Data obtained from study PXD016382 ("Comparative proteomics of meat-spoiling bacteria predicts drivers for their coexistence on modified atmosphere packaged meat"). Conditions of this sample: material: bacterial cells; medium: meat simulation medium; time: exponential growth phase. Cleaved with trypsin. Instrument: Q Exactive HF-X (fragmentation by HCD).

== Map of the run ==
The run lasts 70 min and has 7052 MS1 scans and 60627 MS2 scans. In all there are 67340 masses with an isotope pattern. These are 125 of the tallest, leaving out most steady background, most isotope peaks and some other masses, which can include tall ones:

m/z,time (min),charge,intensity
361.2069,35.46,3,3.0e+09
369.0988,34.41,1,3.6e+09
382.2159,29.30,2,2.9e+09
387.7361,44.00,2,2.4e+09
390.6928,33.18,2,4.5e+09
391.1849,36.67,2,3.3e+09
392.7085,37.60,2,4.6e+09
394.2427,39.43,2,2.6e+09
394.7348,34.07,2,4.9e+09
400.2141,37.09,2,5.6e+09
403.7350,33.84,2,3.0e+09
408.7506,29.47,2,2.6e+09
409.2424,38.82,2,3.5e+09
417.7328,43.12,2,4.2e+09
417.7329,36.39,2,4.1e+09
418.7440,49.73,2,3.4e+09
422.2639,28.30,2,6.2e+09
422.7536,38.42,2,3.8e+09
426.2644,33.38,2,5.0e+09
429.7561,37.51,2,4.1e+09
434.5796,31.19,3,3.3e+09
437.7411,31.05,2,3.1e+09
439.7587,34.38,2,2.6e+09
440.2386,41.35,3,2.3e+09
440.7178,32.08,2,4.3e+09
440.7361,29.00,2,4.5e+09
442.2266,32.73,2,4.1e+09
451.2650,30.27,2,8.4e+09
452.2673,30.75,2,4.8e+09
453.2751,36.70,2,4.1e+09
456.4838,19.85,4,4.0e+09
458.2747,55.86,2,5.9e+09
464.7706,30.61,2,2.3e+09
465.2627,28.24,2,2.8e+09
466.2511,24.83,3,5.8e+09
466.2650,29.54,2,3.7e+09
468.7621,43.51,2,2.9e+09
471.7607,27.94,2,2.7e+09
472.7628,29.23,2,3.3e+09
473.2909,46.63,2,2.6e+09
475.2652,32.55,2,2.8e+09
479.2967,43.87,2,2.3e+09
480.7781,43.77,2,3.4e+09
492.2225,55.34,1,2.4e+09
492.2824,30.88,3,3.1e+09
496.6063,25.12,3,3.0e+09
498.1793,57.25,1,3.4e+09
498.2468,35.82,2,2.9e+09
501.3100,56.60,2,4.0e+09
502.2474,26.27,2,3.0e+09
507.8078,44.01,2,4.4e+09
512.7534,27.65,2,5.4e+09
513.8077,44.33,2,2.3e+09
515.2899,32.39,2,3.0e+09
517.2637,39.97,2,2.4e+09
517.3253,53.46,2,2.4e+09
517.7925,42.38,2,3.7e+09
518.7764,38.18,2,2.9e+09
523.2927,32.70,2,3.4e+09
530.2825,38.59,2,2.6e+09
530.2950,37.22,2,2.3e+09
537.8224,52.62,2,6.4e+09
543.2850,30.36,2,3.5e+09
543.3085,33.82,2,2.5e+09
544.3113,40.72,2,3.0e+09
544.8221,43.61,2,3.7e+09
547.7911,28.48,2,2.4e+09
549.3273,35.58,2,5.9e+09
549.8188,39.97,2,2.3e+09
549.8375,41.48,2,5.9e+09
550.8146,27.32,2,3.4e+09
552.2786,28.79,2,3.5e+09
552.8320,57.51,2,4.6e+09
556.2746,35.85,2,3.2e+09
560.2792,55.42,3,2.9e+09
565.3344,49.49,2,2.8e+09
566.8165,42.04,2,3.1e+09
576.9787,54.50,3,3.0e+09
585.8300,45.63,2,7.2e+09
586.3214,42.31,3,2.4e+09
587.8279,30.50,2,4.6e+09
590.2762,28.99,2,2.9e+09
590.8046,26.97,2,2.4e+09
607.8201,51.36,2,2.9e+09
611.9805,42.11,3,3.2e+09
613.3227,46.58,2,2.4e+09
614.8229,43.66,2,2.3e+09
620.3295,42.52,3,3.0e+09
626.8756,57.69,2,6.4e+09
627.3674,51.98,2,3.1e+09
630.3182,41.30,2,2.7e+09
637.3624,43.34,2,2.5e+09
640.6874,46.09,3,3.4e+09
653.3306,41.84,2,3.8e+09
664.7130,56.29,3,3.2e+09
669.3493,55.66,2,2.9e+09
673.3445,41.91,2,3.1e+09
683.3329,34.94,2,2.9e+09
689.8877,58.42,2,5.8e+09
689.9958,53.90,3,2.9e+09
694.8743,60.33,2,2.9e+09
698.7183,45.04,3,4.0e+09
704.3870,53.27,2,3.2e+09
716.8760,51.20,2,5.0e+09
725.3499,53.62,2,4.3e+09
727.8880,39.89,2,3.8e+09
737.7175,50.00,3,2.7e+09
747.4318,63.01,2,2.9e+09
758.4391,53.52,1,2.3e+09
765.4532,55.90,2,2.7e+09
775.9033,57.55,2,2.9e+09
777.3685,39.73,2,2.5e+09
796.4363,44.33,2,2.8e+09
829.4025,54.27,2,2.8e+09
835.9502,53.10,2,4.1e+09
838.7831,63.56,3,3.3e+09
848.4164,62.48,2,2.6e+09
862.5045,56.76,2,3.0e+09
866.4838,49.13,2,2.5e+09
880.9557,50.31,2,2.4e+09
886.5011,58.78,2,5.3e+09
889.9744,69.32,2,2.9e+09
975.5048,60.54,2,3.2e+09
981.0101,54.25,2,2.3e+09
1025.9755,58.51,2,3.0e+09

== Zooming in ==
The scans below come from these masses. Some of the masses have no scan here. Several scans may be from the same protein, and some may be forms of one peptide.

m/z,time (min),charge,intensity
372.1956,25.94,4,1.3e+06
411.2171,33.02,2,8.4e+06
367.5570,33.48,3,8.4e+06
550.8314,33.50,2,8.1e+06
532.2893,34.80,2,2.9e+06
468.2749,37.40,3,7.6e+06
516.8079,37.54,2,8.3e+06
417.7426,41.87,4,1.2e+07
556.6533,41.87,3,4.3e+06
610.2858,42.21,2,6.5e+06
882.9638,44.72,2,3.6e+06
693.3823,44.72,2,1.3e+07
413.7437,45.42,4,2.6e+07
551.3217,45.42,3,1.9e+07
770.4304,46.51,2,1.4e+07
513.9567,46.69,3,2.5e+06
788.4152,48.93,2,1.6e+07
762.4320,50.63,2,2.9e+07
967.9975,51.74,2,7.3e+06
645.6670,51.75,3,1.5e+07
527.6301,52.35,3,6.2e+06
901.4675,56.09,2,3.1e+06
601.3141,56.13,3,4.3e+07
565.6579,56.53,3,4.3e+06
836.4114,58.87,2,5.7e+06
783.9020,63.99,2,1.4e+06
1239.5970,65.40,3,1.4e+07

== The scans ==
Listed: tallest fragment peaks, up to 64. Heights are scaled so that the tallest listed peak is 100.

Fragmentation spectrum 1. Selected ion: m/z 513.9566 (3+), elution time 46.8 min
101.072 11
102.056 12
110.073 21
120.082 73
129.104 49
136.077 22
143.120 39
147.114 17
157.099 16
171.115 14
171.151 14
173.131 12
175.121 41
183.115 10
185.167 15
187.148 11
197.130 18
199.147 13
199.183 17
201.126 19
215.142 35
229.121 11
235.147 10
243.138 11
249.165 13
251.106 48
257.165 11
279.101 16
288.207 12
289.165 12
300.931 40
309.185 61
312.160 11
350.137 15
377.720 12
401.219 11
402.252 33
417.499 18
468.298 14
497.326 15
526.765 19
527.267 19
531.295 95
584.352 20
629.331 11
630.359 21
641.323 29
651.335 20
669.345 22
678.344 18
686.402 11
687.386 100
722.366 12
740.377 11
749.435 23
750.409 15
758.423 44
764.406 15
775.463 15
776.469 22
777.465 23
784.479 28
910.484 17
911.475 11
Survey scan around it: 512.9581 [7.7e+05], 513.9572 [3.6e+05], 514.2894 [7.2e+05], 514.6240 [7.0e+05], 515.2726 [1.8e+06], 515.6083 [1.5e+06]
What each peak is:
immonium E 102.06
immonium H 110.07
y1 175.12
b2-CH4SO 197.13
y2 289.17
y3 402.25
y4 531.30
y5 630.36
b6-H2O 651.34
b6 669.35
y6 687.39
y7 758.42
b9 910.48
Call: LM[+15.9949]HGLTLAGVELNR (confidence 99%)
Protein: Large ribosomal subunit protein bL20 (rplT, A0AB35FYJ0)

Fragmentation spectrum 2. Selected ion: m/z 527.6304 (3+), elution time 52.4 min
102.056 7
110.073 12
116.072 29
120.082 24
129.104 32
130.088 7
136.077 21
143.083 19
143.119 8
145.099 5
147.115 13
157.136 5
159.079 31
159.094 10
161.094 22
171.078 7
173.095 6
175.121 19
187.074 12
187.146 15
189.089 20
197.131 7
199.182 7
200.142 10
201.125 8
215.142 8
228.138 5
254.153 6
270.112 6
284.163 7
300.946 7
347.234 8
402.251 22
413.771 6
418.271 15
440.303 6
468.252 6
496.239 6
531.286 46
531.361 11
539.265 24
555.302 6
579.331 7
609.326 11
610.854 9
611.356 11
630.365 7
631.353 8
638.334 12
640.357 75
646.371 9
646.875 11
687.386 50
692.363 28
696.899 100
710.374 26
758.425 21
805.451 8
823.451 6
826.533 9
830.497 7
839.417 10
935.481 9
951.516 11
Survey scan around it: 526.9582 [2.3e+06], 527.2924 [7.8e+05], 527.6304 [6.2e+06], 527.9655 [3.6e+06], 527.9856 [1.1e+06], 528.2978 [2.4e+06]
What each peak is:
immonium E 102.06
immonium H 110.07
a1 143.12
y1 175.12
internal AGV 228.14
y3 402.25
b4 496.24
b5 609.33
y5 630.37
y6 687.39
b6-H2O 692.36
b6 710.37
y7 758.43
b7-H2O 805.45
b7 823.45
b9 951.52
Call: [+57.0215]-LMHGLTLAGVELNR (confidence 40%) / LMH[+57.0215]GLTLAGVELNR (confidence 20%) / LM[+57.0215]HGLTLAGVELNR (confidence 10%) / other (confidence 30%)
Positional isomers that this scan does not fully resolve.
Protein: Large ribosomal subunit protein bL20 (rplT, A0AB35FYJ0), if the peptide is right

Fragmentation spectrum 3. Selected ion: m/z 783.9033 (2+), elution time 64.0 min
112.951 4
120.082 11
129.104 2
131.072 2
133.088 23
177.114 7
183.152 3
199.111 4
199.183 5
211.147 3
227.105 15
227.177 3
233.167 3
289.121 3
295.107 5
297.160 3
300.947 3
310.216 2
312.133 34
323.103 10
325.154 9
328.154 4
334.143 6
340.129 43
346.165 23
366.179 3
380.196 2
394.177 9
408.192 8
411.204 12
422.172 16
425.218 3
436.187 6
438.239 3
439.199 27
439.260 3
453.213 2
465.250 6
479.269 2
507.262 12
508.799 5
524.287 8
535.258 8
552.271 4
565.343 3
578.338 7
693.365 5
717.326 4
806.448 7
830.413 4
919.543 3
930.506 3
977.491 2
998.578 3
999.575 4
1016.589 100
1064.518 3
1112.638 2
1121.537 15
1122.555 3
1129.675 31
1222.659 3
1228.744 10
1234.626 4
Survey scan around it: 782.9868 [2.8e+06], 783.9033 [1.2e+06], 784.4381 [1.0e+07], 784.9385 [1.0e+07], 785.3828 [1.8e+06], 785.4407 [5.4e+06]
What each peak is:
immonium F 120.08
y3-H2O 328.15
y3 346.17
y10 1122.56
Call: AVMAATLGNMFIPET at M+1 (confidence 40%) / other (confidence 60%)
Protein: Ornithine carbamoyltransferase (argF, A0AB35FXC5), if the peptide is right

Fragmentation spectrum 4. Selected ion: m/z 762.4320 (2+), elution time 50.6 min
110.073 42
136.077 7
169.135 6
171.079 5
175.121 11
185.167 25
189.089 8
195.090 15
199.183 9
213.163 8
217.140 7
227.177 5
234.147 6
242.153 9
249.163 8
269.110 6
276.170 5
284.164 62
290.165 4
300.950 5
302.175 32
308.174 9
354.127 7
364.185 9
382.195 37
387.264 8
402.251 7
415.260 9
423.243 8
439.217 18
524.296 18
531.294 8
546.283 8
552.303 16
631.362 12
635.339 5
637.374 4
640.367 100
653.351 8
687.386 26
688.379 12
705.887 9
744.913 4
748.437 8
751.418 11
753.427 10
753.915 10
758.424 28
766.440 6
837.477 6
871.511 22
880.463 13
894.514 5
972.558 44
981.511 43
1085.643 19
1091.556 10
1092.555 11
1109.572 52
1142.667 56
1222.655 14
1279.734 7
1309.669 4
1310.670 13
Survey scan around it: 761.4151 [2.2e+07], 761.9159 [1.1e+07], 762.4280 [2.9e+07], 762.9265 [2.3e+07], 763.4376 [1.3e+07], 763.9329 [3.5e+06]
Against scan 1, this peptide measures about 16.00 Da lighter. Recurring here: that scan's y1, y3, y4, y6 and y7. Shifted by that mass: that scan's b6 to 653.35.
What each peak is:
immonium H 110.07
y1 175.12
internal HG 195.09
a2 217.14
internal LAG 242.15
internal MH 269.11
internal HGL 308.17
b3-H2O 364.19
b3 382.20
y3 402.25
b4 439.22
y4 531.29
b5 552.30
y12-H2O²⁺ 631.36
b6-H2O 635.34
y12²⁺ 640.37
b6 653.35
y6 687.39
y13²⁺ 705.89
precursor-H2O²⁺ 753.43
precursor-NH3²⁺ 753.92
y7 758.42
b7 766.44
b8 837.48
y8 871.51
y9 972.56
y10 1085.64
y11 1142.67
y12 1279.73
Call: LMHGLTLAGVELNR (confidence 99%)
Protein: Large ribosomal subunit protein bL20 (rplT, A0AB35FYJ0)

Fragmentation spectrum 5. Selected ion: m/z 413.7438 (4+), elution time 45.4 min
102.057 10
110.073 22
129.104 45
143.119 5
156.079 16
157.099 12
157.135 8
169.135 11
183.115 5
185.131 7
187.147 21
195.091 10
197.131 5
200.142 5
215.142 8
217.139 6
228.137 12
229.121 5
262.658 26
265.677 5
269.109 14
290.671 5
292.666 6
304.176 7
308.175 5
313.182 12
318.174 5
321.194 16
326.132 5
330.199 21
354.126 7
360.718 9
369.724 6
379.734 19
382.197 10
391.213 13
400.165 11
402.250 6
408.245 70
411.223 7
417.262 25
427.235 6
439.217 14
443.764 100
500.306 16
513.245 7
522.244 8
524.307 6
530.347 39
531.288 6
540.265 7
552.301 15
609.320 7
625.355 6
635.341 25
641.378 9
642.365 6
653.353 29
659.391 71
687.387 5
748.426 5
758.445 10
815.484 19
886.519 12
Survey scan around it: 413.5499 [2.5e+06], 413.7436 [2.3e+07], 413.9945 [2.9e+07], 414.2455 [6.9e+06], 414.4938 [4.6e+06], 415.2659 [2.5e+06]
Relative to scan 4, this peptide measures about 128.10 Da heavier. The peaks in common include that scan's b3, b4, b5 and b6. Shifted by that mass: that scan's y3 to 530.35 (y4 here), y4 to 659.39 (y5 here), y6 to 815.48 (y7 here), y7 to 886.52 (y8 here).
What each peak is:
immonium E 102.06
immonium H 110.07
y1-H2O 129.10
internal GV 157.10
internal LA-CO 157.14
internal LA 185.13
internal LT-CO 187.15
internal HG 195.09
internal LT-H2O 197.13
internal LN-CO 200.14
internal LT 215.14
a2 217.14
internal LN 228.14
internal VE 229.12
y4²⁺ 265.68
internal MH 269.11
internal HGL 308.18
b6-H2O²⁺ 318.17
y5-H2O²⁺ 321.19
internal MHG 326.13
y5²⁺ 330.20
y6²⁺ 379.73
b3 382.20
y7²⁺ 408.25
a4 411.22
y3 417.26
b4 439.22
y8²⁺ 443.76
y9²⁺ 500.31
a5 524.31
y4 530.35
b5 552.30
a6 625.36
b6-H2O 635.34
y5-H2O 641.38
y5-NH3 642.37
b6 653.35
y5 659.39
b7-H2O 748.43
y7 815.48
y8 886.52
Call: LMHGLTLAGVELNRK (confidence 99%)
Protein: Large ribosomal subunit protein bL20 (rplT, A0AB35FYJ0)

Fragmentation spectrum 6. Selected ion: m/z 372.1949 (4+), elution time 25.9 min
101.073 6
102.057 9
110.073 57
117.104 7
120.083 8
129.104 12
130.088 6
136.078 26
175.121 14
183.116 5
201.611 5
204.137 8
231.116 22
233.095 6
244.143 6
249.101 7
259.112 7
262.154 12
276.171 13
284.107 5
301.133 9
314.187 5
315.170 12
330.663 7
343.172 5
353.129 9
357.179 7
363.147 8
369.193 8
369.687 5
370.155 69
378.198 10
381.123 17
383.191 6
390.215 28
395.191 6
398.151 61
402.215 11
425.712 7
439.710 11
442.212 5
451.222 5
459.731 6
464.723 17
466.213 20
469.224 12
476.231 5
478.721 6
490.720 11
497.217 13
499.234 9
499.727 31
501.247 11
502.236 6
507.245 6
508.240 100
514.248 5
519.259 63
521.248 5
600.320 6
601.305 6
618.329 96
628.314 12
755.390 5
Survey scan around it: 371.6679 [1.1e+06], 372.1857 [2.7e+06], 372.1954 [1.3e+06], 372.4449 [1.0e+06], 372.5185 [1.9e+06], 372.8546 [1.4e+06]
What each peak is:
immonium Q 101.07
immonium H 110.07
y1-H2O 129.10
y1-NH3 130.09
immonium Y 136.08
y2 204.14
b2 249.10
y3-H2O 314.19
y3-NH3 315.17
b3 363.15
b7²⁺ 439.71
b4 476.23
b8²⁺ 521.25
Call: [-17.0265]-QHNIQHHYLQGK (confidence 90%)
Protein: Ornithine carbamoyltransferase (argF, A0AB35FXC5)

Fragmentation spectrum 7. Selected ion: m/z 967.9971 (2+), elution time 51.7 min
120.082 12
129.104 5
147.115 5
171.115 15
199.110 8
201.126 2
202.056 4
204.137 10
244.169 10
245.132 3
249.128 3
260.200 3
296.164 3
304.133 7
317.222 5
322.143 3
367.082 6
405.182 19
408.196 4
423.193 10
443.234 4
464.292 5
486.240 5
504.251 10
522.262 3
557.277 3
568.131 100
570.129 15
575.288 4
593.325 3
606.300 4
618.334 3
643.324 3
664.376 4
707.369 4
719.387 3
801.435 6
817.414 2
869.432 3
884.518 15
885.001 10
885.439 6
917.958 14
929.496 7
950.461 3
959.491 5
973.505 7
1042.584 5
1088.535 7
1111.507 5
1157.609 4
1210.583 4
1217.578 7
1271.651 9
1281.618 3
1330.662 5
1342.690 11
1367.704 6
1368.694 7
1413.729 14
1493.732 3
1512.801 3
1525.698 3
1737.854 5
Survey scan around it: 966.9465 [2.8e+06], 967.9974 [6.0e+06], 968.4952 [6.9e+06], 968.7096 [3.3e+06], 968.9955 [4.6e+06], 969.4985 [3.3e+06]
What each peak is:
immonium F 120.08
y1-H2O 129.10
y1 147.12
y2 204.14
b3-H2O 304.13
y3 317.22
b3 322.14
b4-H2O 405.18
b4 423.19
y4 464.29
b5-H2O 504.25
b5 522.26
b6-H2O 575.29
y6 664.38
y14²⁺ 707.37
y7 801.44
y9 929.50
precursor-NH3²⁺ 959.49
y10 1042.58
y11 1157.61
y12 1271.65
y13 1342.69
y14 1413.73
y15 1512.80
Call: SSFTVAANDLGAHAEFLGK (confidence 99%)
Protein: Ornithine carbamoyltransferase (argF, A0AB35FXC5)

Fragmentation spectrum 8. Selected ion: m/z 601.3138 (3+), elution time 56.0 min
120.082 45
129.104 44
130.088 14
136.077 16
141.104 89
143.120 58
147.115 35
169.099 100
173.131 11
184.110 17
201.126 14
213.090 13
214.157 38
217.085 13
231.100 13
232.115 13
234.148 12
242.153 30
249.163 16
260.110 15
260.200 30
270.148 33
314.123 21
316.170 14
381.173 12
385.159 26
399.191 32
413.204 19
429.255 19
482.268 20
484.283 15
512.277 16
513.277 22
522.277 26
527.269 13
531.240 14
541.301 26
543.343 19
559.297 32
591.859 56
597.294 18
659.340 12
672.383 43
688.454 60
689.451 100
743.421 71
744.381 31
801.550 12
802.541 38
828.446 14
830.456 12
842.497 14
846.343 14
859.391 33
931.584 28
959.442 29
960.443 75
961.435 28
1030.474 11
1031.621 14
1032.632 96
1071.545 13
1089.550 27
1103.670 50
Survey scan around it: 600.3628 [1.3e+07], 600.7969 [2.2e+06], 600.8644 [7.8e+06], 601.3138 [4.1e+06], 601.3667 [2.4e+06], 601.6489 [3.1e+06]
What each peak is:
immonium F 120.08
y1-H2O 129.10
y1-NH3 130.09
y1 147.12
y2 234.15
internal MLA 316.17
y4 482.27
b5 559.30
y5 597.29
b6 672.38
b7 743.42
b8 842.50
y7 859.39
y8 960.44
Call: KMLADIAVTDFDTFSK (confidence 99%)
Protein: Large ribosomal subunit protein bL20 (rplT, A0AB35FYJ0)

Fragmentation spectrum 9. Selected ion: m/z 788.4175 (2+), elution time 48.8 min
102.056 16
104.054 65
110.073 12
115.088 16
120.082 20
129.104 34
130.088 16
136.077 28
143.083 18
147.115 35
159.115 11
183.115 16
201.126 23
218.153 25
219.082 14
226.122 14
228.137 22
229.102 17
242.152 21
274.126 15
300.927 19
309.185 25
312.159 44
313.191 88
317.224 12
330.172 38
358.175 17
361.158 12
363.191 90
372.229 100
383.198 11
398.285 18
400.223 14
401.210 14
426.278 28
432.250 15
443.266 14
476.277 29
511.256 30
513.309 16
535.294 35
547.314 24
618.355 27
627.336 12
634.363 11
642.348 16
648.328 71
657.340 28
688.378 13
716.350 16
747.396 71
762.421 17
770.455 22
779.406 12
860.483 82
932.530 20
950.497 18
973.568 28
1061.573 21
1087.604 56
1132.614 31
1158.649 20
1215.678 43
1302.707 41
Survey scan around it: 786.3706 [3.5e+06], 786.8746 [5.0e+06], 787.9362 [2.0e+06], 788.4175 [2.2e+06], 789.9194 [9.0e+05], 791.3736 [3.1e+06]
What each peak is:
immonium M 104.05
a2 115.09
y1-H2O 129.10
y1-NH3 130.09
b2 143.08
y1 147.12
y2-NH3 201.13
y2 218.15
internal MS 219.08
internal NL 228.14
b3 274.13
y3 317.22
b4 361.16
y4 432.25
y6 648.33
b8 716.35
y7 747.40
precursor-H2O²⁺ 779.41
y8 860.48
y9 973.57
y10 1087.60
y11 1158.65
y12 1215.68
y13 1302.71
Call: AAMSGANLLVTDDVAK (confidence 99%)
Protein: Ornithine carbamoyltransferase (argF, A0AB35FXC5)

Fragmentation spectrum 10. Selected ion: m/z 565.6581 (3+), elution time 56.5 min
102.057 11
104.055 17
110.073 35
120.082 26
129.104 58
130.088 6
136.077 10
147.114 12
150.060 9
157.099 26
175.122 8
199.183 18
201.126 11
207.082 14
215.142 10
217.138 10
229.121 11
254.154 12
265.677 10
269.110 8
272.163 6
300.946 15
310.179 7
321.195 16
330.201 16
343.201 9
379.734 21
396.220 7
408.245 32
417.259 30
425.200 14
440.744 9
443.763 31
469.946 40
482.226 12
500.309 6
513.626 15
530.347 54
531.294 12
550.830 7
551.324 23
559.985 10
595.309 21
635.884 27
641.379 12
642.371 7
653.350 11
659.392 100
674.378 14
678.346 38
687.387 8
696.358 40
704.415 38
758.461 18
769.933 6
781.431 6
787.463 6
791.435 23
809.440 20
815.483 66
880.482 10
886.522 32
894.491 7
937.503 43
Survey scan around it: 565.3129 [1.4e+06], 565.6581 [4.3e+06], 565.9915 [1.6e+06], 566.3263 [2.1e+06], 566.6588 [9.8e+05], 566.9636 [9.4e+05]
Relative to scan 5, the neutral mass is about 43.01 Da heavier. Recurring here: that scan's y5, y5²⁺, y6²⁺, y7, y7²⁺, y8, y8²⁺ and y9²⁺. Moved by the same mass: that scan's b3 to 425.20, b4 to 482.23, b5 to 595.31, b6 to 696.36.
What each peak is:
immonium E 102.06
immonium M 104.06
immonium H 110.07
a1 129.10
y1-NH3 130.09
y1 147.11
b1 157.10
internal VE-CO 201.13
internal LT 215.14
internal VE 229.12
internal GLT-H2O 254.15
y4²⁺ 265.68
internal MH 269.11
internal GLT 272.16
y5-H2O²⁺ 321.20
y5²⁺ 330.20
internal TLAG 343.20
y6²⁺ 379.73
b7-H2O²⁺ 396.22
y7²⁺ 408.25
y3 417.26
b3 425.20
b8²⁺ 440.74
y8²⁺ 443.76
y13³⁺ 469.95
b4 482.23
y9²⁺ 500.31
y14³⁺ 513.63
y4 530.35
y10²⁺ 550.83
precursor-NH3³⁺ 559.99
b5 595.31
y12²⁺ 635.88
y5-H2O 641.38
y5-NH3 642.37
y5 659.39
b6-H2O 678.35
b6 696.36
y13²⁺ 704.42
y6 758.46
y14²⁺ 769.93
b7-H2O 791.44
b7 809.44
y7 815.48
b8 880.48
y8 886.52
b9 937.50
Call: [+43.0058]-LMHGLTLAGVELNRK (confidence 90%)
Protein: Large ribosomal subunit protein bL20 (rplT, A0AB35FYJ0)

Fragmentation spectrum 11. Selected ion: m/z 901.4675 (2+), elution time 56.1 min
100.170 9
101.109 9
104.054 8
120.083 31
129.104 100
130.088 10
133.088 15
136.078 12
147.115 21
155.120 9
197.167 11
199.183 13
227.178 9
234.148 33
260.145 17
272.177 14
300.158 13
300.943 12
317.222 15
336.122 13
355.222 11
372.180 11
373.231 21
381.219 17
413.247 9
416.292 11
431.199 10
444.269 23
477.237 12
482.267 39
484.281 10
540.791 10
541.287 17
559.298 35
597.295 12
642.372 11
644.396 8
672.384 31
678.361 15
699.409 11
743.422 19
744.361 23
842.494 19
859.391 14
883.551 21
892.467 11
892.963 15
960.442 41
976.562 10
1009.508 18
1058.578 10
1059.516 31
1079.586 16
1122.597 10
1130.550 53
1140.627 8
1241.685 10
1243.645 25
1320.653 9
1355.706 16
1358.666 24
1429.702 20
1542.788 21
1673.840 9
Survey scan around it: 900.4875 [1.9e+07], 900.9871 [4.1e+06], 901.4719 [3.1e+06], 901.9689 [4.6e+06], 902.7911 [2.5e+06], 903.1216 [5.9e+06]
The same neutral mass as scan 8, at another charge and at about the same time. The peaks in common include that scan's b7, b8, y1, y2, y4, y5, y7 and y8.
What each peak is:
a1 101.11
immonium M 104.05
immonium F 120.08
y1-H2O 129.10
y1-NH3 130.09
y1 147.12
y2 234.15
b2 260.15
internal LAD 300.16
b3-H2O 355.22
b3 373.23
y3 381.22
internal LADI 413.25
internal MLAD 431.20
b4 444.27
y4 482.27
b5-H2O 541.29
b5 559.30
y5 597.30
b6 672.38
b7 743.42
y6 744.36
b8 842.49
y7 859.39
precursor-H2O²⁺ 892.47
precursor-H2O²⁺+i 892.96
y8 960.44
y9 1059.52
y10 1130.55
y11 1243.65
y12 1358.67
y13 1429.70
y14 1542.79
y15 1673.84
Call: KMLADIAVTDFDTFSK (confidence 99%)
Protein: Large ribosomal subunit protein bL20 (rplT, A0AB35FYJ0)

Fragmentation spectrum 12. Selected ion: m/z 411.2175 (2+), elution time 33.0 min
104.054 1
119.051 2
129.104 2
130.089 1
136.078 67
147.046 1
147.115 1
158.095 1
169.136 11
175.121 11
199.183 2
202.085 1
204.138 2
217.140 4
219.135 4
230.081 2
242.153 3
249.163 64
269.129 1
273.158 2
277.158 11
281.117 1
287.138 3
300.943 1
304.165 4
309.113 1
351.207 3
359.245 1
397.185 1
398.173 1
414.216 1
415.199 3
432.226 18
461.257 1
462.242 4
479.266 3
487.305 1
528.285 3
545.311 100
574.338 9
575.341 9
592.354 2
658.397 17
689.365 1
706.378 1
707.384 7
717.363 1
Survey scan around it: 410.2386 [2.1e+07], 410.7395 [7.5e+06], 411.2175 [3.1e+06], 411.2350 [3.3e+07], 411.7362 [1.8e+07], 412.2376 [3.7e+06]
What each peak is:
y1-H2O 129.10
y1-NH3 130.09
y1 147.12
a2 202.09
y2 204.14
b2 230.08
y3 351.21
y4-H2O 461.26
y4-NH3 462.24
y4 479.27
y5 592.35
y6-H2O 689.37
y6 707.38
Call: NDIQFGK (confidence 90%)
Protein: Ornithine carbamoyltransferase (argF, A0AB35FXC5)

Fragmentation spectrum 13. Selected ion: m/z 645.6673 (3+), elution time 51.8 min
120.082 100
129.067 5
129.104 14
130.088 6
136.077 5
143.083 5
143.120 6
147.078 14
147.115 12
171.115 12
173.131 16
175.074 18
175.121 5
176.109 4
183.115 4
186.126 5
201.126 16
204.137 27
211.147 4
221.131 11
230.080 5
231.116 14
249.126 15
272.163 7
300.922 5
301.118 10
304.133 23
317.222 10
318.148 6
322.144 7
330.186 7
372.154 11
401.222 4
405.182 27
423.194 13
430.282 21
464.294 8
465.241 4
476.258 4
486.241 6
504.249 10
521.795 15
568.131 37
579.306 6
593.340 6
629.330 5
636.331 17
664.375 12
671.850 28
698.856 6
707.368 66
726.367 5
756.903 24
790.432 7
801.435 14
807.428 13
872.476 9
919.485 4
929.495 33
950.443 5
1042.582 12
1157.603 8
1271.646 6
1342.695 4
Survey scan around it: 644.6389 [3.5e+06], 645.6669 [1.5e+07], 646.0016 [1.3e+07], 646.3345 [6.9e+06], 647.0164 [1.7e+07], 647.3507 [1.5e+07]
Same neutral mass as scan 7, at another charge and at about the same time. Shared peaks include that scan's y6, y7, y9, y10, y11, y12, y13 and y14²⁺.
What each peak is:
immonium F 120.08
internal GA 129.07
y1-H2O 129.10
y1-NH3 130.09
internal AA 143.08
internal VA-CO 143.12
a2 147.08
y1 147.12
internal VA 171.12
internal TV-CO 173.13
b2 175.07
internal TV-H2O 183.12
y2-H2O 186.13
internal TV 201.13
y2 204.14
internal FT-CO 221.13
internal ND 230.08
internal FT-H2O 231.12
internal FT 249.13
internal TVA 272.16
internal AND 301.12
b3-H2O 304.13
y3 317.22
b3 322.14
internal AAND 372.15
y7²⁺ 401.22
b4-H2O 405.18
b4 423.19
y4 464.29
b5-H2O 504.25
y10²⁺ 521.80
y11²⁺ 579.31
y5 593.34
y12²⁺ 636.33
y6 664.38
y13²⁺ 671.85
y14-NH3²⁺ 698.86
y14²⁺ 707.37
y15²⁺ 756.90
y7 801.44
y16²⁺ 807.43
y8 872.48
y9 929.50
y10 1042.58
y11 1157.60
y12 1271.65
y13 1342.70
Call: SSFTVAANDLGAHAEFLGK (confidence 99%)
Protein: Ornithine carbamoyltransferase (argF, A0AB35FXC5)

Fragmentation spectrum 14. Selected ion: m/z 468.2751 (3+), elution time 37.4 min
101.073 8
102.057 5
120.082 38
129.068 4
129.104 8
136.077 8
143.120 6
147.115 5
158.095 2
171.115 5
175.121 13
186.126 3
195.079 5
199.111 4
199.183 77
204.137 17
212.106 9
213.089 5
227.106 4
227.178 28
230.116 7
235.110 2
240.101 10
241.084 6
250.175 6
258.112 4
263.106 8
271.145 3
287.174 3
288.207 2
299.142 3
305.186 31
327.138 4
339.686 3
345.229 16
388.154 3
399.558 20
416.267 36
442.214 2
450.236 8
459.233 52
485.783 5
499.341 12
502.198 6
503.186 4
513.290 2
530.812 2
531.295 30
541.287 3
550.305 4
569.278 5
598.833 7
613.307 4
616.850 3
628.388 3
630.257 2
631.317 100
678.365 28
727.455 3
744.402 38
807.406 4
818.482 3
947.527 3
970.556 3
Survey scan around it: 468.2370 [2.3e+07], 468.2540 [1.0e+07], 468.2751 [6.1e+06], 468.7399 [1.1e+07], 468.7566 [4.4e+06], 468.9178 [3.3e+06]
What each peak is:
immonium E 102.06
a2 143.12
y1-NH3 158.10
b2 171.12
y1 175.12
y9²⁺ 530.81
y11²⁺ 616.85
y7 818.48
y8 947.53
Call: VAATLETTVKVDR (confidence 90%)
Protein: Large ribosomal subunit protein bL20 (rplT, A0AB35FYJ0)

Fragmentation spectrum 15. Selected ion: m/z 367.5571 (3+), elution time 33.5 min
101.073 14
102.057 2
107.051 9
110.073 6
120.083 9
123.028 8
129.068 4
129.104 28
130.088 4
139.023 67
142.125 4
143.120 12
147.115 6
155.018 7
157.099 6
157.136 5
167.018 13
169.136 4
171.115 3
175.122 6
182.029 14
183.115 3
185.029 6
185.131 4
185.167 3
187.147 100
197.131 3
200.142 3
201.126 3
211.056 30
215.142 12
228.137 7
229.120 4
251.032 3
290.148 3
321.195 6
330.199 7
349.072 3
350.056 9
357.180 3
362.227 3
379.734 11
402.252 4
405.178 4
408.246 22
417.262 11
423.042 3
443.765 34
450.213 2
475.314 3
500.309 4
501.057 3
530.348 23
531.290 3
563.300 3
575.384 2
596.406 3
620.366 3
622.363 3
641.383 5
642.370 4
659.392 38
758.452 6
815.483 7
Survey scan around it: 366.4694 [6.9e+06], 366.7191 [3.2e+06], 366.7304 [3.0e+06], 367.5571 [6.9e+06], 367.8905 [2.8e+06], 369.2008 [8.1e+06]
Against scan 5, the neutral mass is about 551.30 Da lighter. Recurring here: scan 5's y4, y5, y5²⁺, y6²⁺, y7, y7²⁺, y8²⁺ and y9²⁺.
What each peak is:
internal AG-CO 101.07
immonium E 102.06
internal AG 129.07
y1-H2O 129.10
y1-NH3 130.09
y1 147.12
internal GV 157.10
internal LA-CO 157.14
internal LA 185.13
a2 187.15
b2-H2O 197.13
internal LN-CO 200.14
internal VE-CO 201.13
b2 215.14
internal LN 228.14
internal VE 229.12
y5-H2O²⁺ 321.20
y5²⁺ 330.20
internal ELN 357.18
y6²⁺ 379.73
y7²⁺ 408.25
y3 417.26
y8²⁺ 443.77
y9²⁺ 500.31
y4 530.35
y5-H2O 641.38
y5-NH3 642.37
y5 659.39
y7 815.48
Call: TLAGVELNRK (confidence 99%)
Protein: Large ribosomal subunit protein bL20 (rplT, A0AB35FYJ0)

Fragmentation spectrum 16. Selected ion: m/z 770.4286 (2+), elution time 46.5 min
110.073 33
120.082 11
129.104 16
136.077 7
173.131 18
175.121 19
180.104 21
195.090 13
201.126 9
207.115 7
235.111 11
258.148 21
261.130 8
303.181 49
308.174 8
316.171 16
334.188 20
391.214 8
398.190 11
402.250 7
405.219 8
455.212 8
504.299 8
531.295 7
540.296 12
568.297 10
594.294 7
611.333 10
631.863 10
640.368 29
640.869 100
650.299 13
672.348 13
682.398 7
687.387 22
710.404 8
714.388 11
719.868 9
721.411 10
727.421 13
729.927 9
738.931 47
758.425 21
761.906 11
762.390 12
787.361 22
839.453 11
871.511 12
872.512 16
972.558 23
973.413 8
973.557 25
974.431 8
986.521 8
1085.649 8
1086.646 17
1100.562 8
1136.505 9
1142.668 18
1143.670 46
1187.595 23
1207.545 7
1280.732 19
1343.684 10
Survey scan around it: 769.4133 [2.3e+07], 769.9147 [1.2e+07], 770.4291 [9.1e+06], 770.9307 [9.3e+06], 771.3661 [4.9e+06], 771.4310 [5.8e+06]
Same neutral mass as scan 1, in a different charge state and at about the same time. Shared peaks include that scan's y1, y3, y4, y6 and y7.
What each peak is:
immonium H 110.07
y1 175.12
b2 261.13
internal HGL 308.17
b3-CH4SO 334.19
b4-CH4SO 391.21
b3 398.19
y3 402.25
b4 455.21
b5-CH4SO 504.30
y4 531.30
b5 568.30
y12²⁺ 640.37
y6 687.39
y7 758.43
y8 871.51
y9 972.56
y9+i 973.56
y10 1085.65
y11 1142.67
Call: LM[+15.9949]HGLTLAGVELNR (confidence 99%)
Protein: Large ribosomal subunit protein bL20 (rplT, A0AB35FYJ0)
Likely interfering peptide: FSVAYWHTMDQR/2 at m/z 770.86, with b2 235.11, y2 303.18, b4 405.22, y5 650.30, y6 787.36, y8 1136.51, y9 1207.55

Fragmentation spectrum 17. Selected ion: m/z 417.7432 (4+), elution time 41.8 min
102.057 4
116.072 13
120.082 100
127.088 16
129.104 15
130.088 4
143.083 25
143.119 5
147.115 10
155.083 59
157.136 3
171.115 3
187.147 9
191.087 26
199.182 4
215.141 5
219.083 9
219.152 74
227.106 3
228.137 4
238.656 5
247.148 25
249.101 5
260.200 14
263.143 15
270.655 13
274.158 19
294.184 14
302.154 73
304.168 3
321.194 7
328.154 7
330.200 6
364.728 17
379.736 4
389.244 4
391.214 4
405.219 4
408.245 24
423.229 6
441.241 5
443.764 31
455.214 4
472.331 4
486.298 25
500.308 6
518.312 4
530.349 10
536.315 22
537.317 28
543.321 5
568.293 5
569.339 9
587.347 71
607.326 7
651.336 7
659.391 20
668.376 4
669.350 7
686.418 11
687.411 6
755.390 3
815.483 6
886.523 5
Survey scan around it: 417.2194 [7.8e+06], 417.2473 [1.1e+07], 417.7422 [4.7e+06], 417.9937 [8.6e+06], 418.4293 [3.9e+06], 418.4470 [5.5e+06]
Against scan 5, this peptide measures about 16.00 Da heavier. Shared peaks include scan 5's y5, y5²⁺, y6²⁺, y7, y7²⁺, y8, y8²⁺ and y9²⁺. Moved by the same mass: scan 5's b4 to 455.21, b5 to 568.29, b6 to 669.35.
What each peak is:
immonium E 102.06
y1-H2O 129.10
y1-NH3 130.09
y1 147.12
y5-H2O²⁺ 321.19
y5²⁺ 330.20
y6²⁺ 379.74
b4-CH4SO 391.21
y7²⁺ 408.25
y8²⁺ 443.76
b4 455.21
y9²⁺ 500.31
y4 530.35
b5 568.29
b6-H2O 651.34
y5 659.39
b6 669.35
y7 815.48
y8 886.52
Call: LM[+15.9949]HGLTLAGVELNRK (confidence 99%)
Protein: Large ribosomal subunit protein bL20 (rplT, A0AB35FYJ0)
Likely interfering peptide: FVTPELK/2 at m/z 417.25, with b2 247.15, y2 260.20, y3 389.24, y4 486.30, y5 587.35, y6 686.42

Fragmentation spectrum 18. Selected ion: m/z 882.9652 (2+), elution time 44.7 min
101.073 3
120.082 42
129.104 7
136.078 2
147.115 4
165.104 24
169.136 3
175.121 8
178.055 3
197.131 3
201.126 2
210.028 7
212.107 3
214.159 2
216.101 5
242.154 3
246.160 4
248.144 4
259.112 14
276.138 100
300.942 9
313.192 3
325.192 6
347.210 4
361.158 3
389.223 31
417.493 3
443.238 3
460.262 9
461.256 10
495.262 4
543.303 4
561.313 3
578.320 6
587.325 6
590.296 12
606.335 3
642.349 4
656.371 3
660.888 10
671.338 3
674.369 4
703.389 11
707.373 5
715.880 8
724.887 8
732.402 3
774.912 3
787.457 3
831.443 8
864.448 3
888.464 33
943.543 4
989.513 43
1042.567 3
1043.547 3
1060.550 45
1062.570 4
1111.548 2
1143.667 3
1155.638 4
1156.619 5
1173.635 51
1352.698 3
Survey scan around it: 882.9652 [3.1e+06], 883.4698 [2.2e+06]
What each peak is: no assignments
Call: unidentified

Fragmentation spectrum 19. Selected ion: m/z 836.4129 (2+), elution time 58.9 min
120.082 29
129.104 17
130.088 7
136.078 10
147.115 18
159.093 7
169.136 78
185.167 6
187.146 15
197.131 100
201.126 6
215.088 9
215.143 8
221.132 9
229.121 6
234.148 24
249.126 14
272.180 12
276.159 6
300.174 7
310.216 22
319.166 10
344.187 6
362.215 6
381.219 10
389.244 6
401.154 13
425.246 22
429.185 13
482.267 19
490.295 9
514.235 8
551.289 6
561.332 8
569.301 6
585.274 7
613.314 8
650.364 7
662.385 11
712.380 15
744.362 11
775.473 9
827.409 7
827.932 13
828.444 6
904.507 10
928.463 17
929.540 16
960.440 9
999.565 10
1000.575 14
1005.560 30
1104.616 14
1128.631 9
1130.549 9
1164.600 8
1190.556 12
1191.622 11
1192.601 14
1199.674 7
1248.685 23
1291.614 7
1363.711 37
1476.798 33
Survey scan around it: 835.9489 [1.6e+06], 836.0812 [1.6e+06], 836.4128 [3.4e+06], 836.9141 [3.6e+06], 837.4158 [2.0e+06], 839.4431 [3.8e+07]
Relative to scan 8, this peptide measures about 130.11 Da lighter. Recurring here: scan 8's y1, y2, y4 and y8. Shifted by that mass: that scan's b5 to 429.19 (b4 here), b8 to 712.38 (b7 here).
What each peak is:
immonium F 120.08
y1-H2O 129.10
y1-NH3 130.09
y1 147.12
b2-CH4SO 197.13
y2 234.15
y3 381.22
b4 429.19
y4 482.27
y11-H2O²⁺ 613.31
b7 712.38
y6 744.36
precursor-H2O²⁺ 827.41
b9 928.46
y8 960.44
y10 1130.55
b11 1190.56
b12 1291.61
Call: M[+15.9949]LAD[-18.0106]IAVTDFDTFSK (confidence 85%) / other (confidence 15%)
Protein: Large ribosomal subunit protein bL20 (rplT, A0AB35FYJ0)

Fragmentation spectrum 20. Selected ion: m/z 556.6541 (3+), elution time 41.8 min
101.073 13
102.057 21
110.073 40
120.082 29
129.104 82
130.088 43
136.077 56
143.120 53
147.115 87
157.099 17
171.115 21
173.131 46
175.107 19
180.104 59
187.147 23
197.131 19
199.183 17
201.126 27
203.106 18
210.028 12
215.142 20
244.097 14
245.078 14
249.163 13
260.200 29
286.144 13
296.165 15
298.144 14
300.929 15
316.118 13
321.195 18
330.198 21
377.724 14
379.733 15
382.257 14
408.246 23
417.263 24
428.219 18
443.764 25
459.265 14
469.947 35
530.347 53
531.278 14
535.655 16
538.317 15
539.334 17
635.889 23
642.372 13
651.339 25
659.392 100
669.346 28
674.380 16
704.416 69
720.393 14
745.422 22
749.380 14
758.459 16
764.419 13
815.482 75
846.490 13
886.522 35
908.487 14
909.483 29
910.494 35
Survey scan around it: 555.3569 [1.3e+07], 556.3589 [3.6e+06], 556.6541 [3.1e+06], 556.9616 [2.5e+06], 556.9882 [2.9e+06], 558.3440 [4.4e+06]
The same neutral mass as scan 17, at another charge and at about the same time. Shared peaks include that scan's y4, y5, y5²⁺, y6²⁺, y7, y7²⁺, y8 and y8²⁺.
What each peak is:
immonium E 102.06
immonium H 110.07
y1-H2O 129.10
y1-NH3 130.09
internal GL-CO 143.12
y1 147.12
internal GV 157.10
internal GL 171.12
internal LT-CO 187.15
b2-CH4SO 197.13
internal LT 215.14
internal GVE 286.14
y5-H2O²⁺ 321.20
y5²⁺ 330.20
y6²⁺ 379.73
y7²⁺ 408.25
y3 417.26
y8²⁺ 443.76
y13³⁺ 469.95
y4 530.35
y12²⁺ 635.89
b6-H2O 651.34
y5 659.39
b6 669.35
y13²⁺ 704.42
y6 758.46
b7-H2O 764.42
y7 815.48
b9-CH4SO 846.49
y8 886.52
b9 910.49
Call: LM[+15.9949]HGLTLAGVELNRK (confidence 99%)
Protein: Large ribosomal subunit protein bL20 (rplT, A0AB35FYJ0)

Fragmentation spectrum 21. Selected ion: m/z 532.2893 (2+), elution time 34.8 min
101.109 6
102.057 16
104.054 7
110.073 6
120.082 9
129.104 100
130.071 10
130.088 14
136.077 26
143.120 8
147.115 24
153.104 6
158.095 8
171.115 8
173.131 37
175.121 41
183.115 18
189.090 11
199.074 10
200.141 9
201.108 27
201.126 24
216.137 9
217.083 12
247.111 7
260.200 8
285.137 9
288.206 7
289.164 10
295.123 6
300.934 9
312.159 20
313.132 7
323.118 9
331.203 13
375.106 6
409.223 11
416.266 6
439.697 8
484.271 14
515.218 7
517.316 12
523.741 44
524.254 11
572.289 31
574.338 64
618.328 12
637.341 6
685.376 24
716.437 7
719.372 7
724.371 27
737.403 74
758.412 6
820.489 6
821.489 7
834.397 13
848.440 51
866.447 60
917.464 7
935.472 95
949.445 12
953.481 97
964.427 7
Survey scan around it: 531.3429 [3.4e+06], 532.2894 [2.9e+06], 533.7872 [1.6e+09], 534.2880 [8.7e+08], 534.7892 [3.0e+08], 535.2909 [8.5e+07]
What each peak is:
a1 101.11
immonium Y 136.08
y1-NH3 158.10
y1 175.12
b2 216.14
y3 409.22
y4 572.29
b5-H2O 637.34
y5 685.38
y6 848.44
y7-H2O 917.46
y7 935.47
Call: KSYLYAYR (confidence 99%)
Protein: Large ribosomal subunit protein bL20 (rplT, A0AB35FYJ0)

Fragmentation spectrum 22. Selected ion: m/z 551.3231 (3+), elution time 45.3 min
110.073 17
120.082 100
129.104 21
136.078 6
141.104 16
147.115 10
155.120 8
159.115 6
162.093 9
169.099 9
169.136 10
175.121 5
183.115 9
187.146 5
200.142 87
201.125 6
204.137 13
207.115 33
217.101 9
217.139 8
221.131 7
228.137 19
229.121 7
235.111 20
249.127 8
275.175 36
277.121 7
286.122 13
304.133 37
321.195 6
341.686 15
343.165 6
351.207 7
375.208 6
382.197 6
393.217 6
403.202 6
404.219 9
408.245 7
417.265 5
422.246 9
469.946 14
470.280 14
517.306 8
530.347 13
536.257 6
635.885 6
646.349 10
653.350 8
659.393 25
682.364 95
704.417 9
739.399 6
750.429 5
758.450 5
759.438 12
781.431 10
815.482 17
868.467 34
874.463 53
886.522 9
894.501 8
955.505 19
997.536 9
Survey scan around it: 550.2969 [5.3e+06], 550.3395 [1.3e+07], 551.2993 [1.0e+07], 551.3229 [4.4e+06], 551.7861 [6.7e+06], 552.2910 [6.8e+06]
The same neutral mass as scan 5, in a different charge state and at about the same time. Recurring here: that scan's b3, b6, y3, y4, y5, y7, y7²⁺ and y8.
What each peak is:
immonium H 110.07
y1-H2O 129.10
y1 147.12
a2 217.14
y5-H2O²⁺ 321.20
b3 382.20
y7²⁺ 408.25
y3 417.27
y13³⁺ 469.95
y13³⁺+i 470.28
y4 530.35
y12²⁺ 635.89
b6 653.35
y5 659.39
y13²⁺ 704.42
y7 815.48
y8 886.52
b9 894.50
Call: LMHGLTLAGVELNRK (confidence 99%)
Protein: Large ribosomal subunit protein bL20 (rplT, A0AB35FYJ0)
Likely interfering peptide: NIDLELEAGK/2 at m/z 551.30, with y2 204.14, b2 228.14, y3 275.18, b3 343.17, y4 404.22, y5 517.31, y6 646.35, y7 759.44, y8 874.46

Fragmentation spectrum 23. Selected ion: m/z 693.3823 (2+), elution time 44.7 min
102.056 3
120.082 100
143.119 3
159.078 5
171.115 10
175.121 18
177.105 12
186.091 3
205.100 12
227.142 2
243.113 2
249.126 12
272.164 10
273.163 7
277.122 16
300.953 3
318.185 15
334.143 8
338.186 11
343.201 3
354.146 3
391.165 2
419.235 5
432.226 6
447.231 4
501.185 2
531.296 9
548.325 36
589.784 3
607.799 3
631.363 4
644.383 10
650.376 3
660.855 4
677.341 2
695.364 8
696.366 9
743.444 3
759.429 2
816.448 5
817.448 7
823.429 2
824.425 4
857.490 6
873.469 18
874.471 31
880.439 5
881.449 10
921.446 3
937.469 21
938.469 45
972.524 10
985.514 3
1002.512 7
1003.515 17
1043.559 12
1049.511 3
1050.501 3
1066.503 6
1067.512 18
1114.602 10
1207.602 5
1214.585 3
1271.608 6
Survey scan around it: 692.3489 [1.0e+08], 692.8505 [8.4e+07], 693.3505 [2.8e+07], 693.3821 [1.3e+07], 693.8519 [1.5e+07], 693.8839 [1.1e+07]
What each peak is:
immonium E 102.06
b2 159.08
y1 175.12
b3 272.16
b4 343.20
y3 432.23
y4 531.30
y5 644.38
y6 743.44
y7 857.49
y8 972.52
y9 1043.56
y10 1114.60
Call: SALAADNVLVQER (confidence 99%)
Protein: Large ribosomal subunit protein bL20 (rplT, A0AB35FYJ0)
Likely interfering peptide: LGFEGGQM[+15.9949]PLYR/2 at m/z 692.35, with b2 171.12, b3 318.19, y2 338.19, b4 447.23, y4 548.33, y5 695.36, y6 823.43, y8 937.47

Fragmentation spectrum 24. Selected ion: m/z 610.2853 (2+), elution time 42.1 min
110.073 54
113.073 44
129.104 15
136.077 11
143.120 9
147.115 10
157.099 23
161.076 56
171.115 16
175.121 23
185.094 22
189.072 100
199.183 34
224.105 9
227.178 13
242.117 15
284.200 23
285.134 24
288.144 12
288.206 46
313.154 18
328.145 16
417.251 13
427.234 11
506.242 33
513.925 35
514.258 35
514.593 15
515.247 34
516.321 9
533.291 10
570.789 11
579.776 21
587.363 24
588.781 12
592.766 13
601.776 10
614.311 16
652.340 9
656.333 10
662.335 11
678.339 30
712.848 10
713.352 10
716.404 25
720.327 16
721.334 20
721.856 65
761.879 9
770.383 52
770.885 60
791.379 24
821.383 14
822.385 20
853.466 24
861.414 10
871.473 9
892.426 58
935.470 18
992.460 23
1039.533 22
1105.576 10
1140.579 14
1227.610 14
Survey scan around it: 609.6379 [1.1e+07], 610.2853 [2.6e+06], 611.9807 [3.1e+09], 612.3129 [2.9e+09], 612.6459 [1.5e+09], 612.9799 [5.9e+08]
What each peak is: no assignments
Call: unknown

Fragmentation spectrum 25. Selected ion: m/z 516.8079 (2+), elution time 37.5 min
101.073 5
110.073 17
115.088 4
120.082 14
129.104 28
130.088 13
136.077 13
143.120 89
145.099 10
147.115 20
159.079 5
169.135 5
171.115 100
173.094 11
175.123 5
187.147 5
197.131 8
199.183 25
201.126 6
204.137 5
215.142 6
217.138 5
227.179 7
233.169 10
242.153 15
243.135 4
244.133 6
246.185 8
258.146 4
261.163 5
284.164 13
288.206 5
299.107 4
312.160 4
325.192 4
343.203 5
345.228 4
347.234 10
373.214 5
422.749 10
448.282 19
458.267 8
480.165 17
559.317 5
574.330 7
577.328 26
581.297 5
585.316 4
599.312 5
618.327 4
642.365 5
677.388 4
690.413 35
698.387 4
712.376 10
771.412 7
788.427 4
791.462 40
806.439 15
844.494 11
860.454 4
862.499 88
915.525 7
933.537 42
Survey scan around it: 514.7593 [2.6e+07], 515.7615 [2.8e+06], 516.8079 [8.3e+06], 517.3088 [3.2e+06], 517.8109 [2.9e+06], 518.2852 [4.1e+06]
Against scan 14, the neutral mass is about 370.20 Da lighter. The peaks in common include scan 14's b2. Shifted by that mass: scan 14's y7 to 448.28 (y4 here), y8 to 577.33 (y5 here).
What each peak is:
y1-H2O 129.10
y1-NH3 130.09
a2 143.12
internal AT-CO 145.10
y1 147.12
b2 171.12
internal AT 173.09
internal TL-CO 187.15
internal TL-H2O 197.13
internal TV 201.13
internal TL 215.14
b3 242.15
internal LE 243.14
internal AAT 244.13
y2 246.19
b4-H2O 325.19
b4 343.20
y3 347.23
y8-H2O²⁺ 422.75
y4 448.28
y9-H2O²⁺ 458.27
y5-H2O 559.32
y5 577.33
y6 690.41
y7 791.46
y8-H2O 844.49
y8 862.50
y9-H2O 915.53
y9 933.54
Call: VAATLETTVK (confidence 99%)
Protein: Large ribosomal subunit protein bL20 (rplT, A0AB35FYJ0)

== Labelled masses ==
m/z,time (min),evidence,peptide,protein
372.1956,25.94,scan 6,[-17.0265]-QHNIQHHYLQGK,argF
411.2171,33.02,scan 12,NDIQFGK,argF
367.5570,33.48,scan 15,TLAGVELNRK,rplT
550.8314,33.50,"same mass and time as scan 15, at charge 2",TLAGVELNRK,rplT
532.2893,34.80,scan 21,KSYLYAYR,rplT
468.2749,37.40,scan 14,VAATLETTVKVDR,rplT
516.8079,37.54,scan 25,VAATLETTVK,rplT
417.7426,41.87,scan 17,LM[+15.9949]HGLTLAGVELNRK,rplT
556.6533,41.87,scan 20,LM[+15.9949]HGLTLAGVELNRK,rplT
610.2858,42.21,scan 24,unknown,-
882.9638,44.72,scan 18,unknown,-
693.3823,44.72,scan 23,SALAADNVLVQER,rplT
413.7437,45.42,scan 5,LMHGLTLAGVELNRK,rplT
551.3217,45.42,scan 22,LMHGLTLAGVELNRK,rplT
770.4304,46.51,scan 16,LM[+15.9949]HGLTLAGVELNR,rplT
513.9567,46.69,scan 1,LM[+15.9949]HGLTLAGVELNR,rplT
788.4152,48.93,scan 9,AAMSGANLLVTDDVAK,argF
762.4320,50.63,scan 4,LMHGLTLAGVELNR,rplT
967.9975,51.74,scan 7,SSFTVAANDLGAHAEFLGK,argF
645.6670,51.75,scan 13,SSFTVAANDLGAHAEFLGK,argF
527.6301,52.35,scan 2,[+57.0215]-LMHGLTLAGVELNR (only a guess),"rplT, if the peptide is right"
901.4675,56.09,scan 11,KMLADIAVTDFDTFSK,rplT
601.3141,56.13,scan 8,KMLADIAVTDFDTFSK,rplT
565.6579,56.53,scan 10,[+43.0058]-LMHGLTLAGVELNRK,rplT
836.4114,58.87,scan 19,M[+15.9949]LAD[-18.0106]IAVTDFDTFSK,rplT
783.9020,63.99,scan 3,AVMAATLGNMFIPET at M+1 (only a guess),"argF, if the peptide is right"
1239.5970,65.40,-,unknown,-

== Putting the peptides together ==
- Scans 1, 4, 5, 8, 10, 11, 14, 15, 16, 17, 19, 20, 21, 22, 23 and 25: 9 peptides of Large ribosomal subunit protein bL20 (rplT, A0AB35FYJ0). These scans cover residues 40-47, 78-107 and 114-139 of its 139 residues. Scan 2 may belong here too.
- Scans 6, 7, 9, 12 and 13: 4 peptides of Ornithine carbamoyltransferase (argF, A0AB35FXC5). These scans cover residues 36-47, 62-87 and 205-220 of its 337 residues. Scan 3 may belong here too.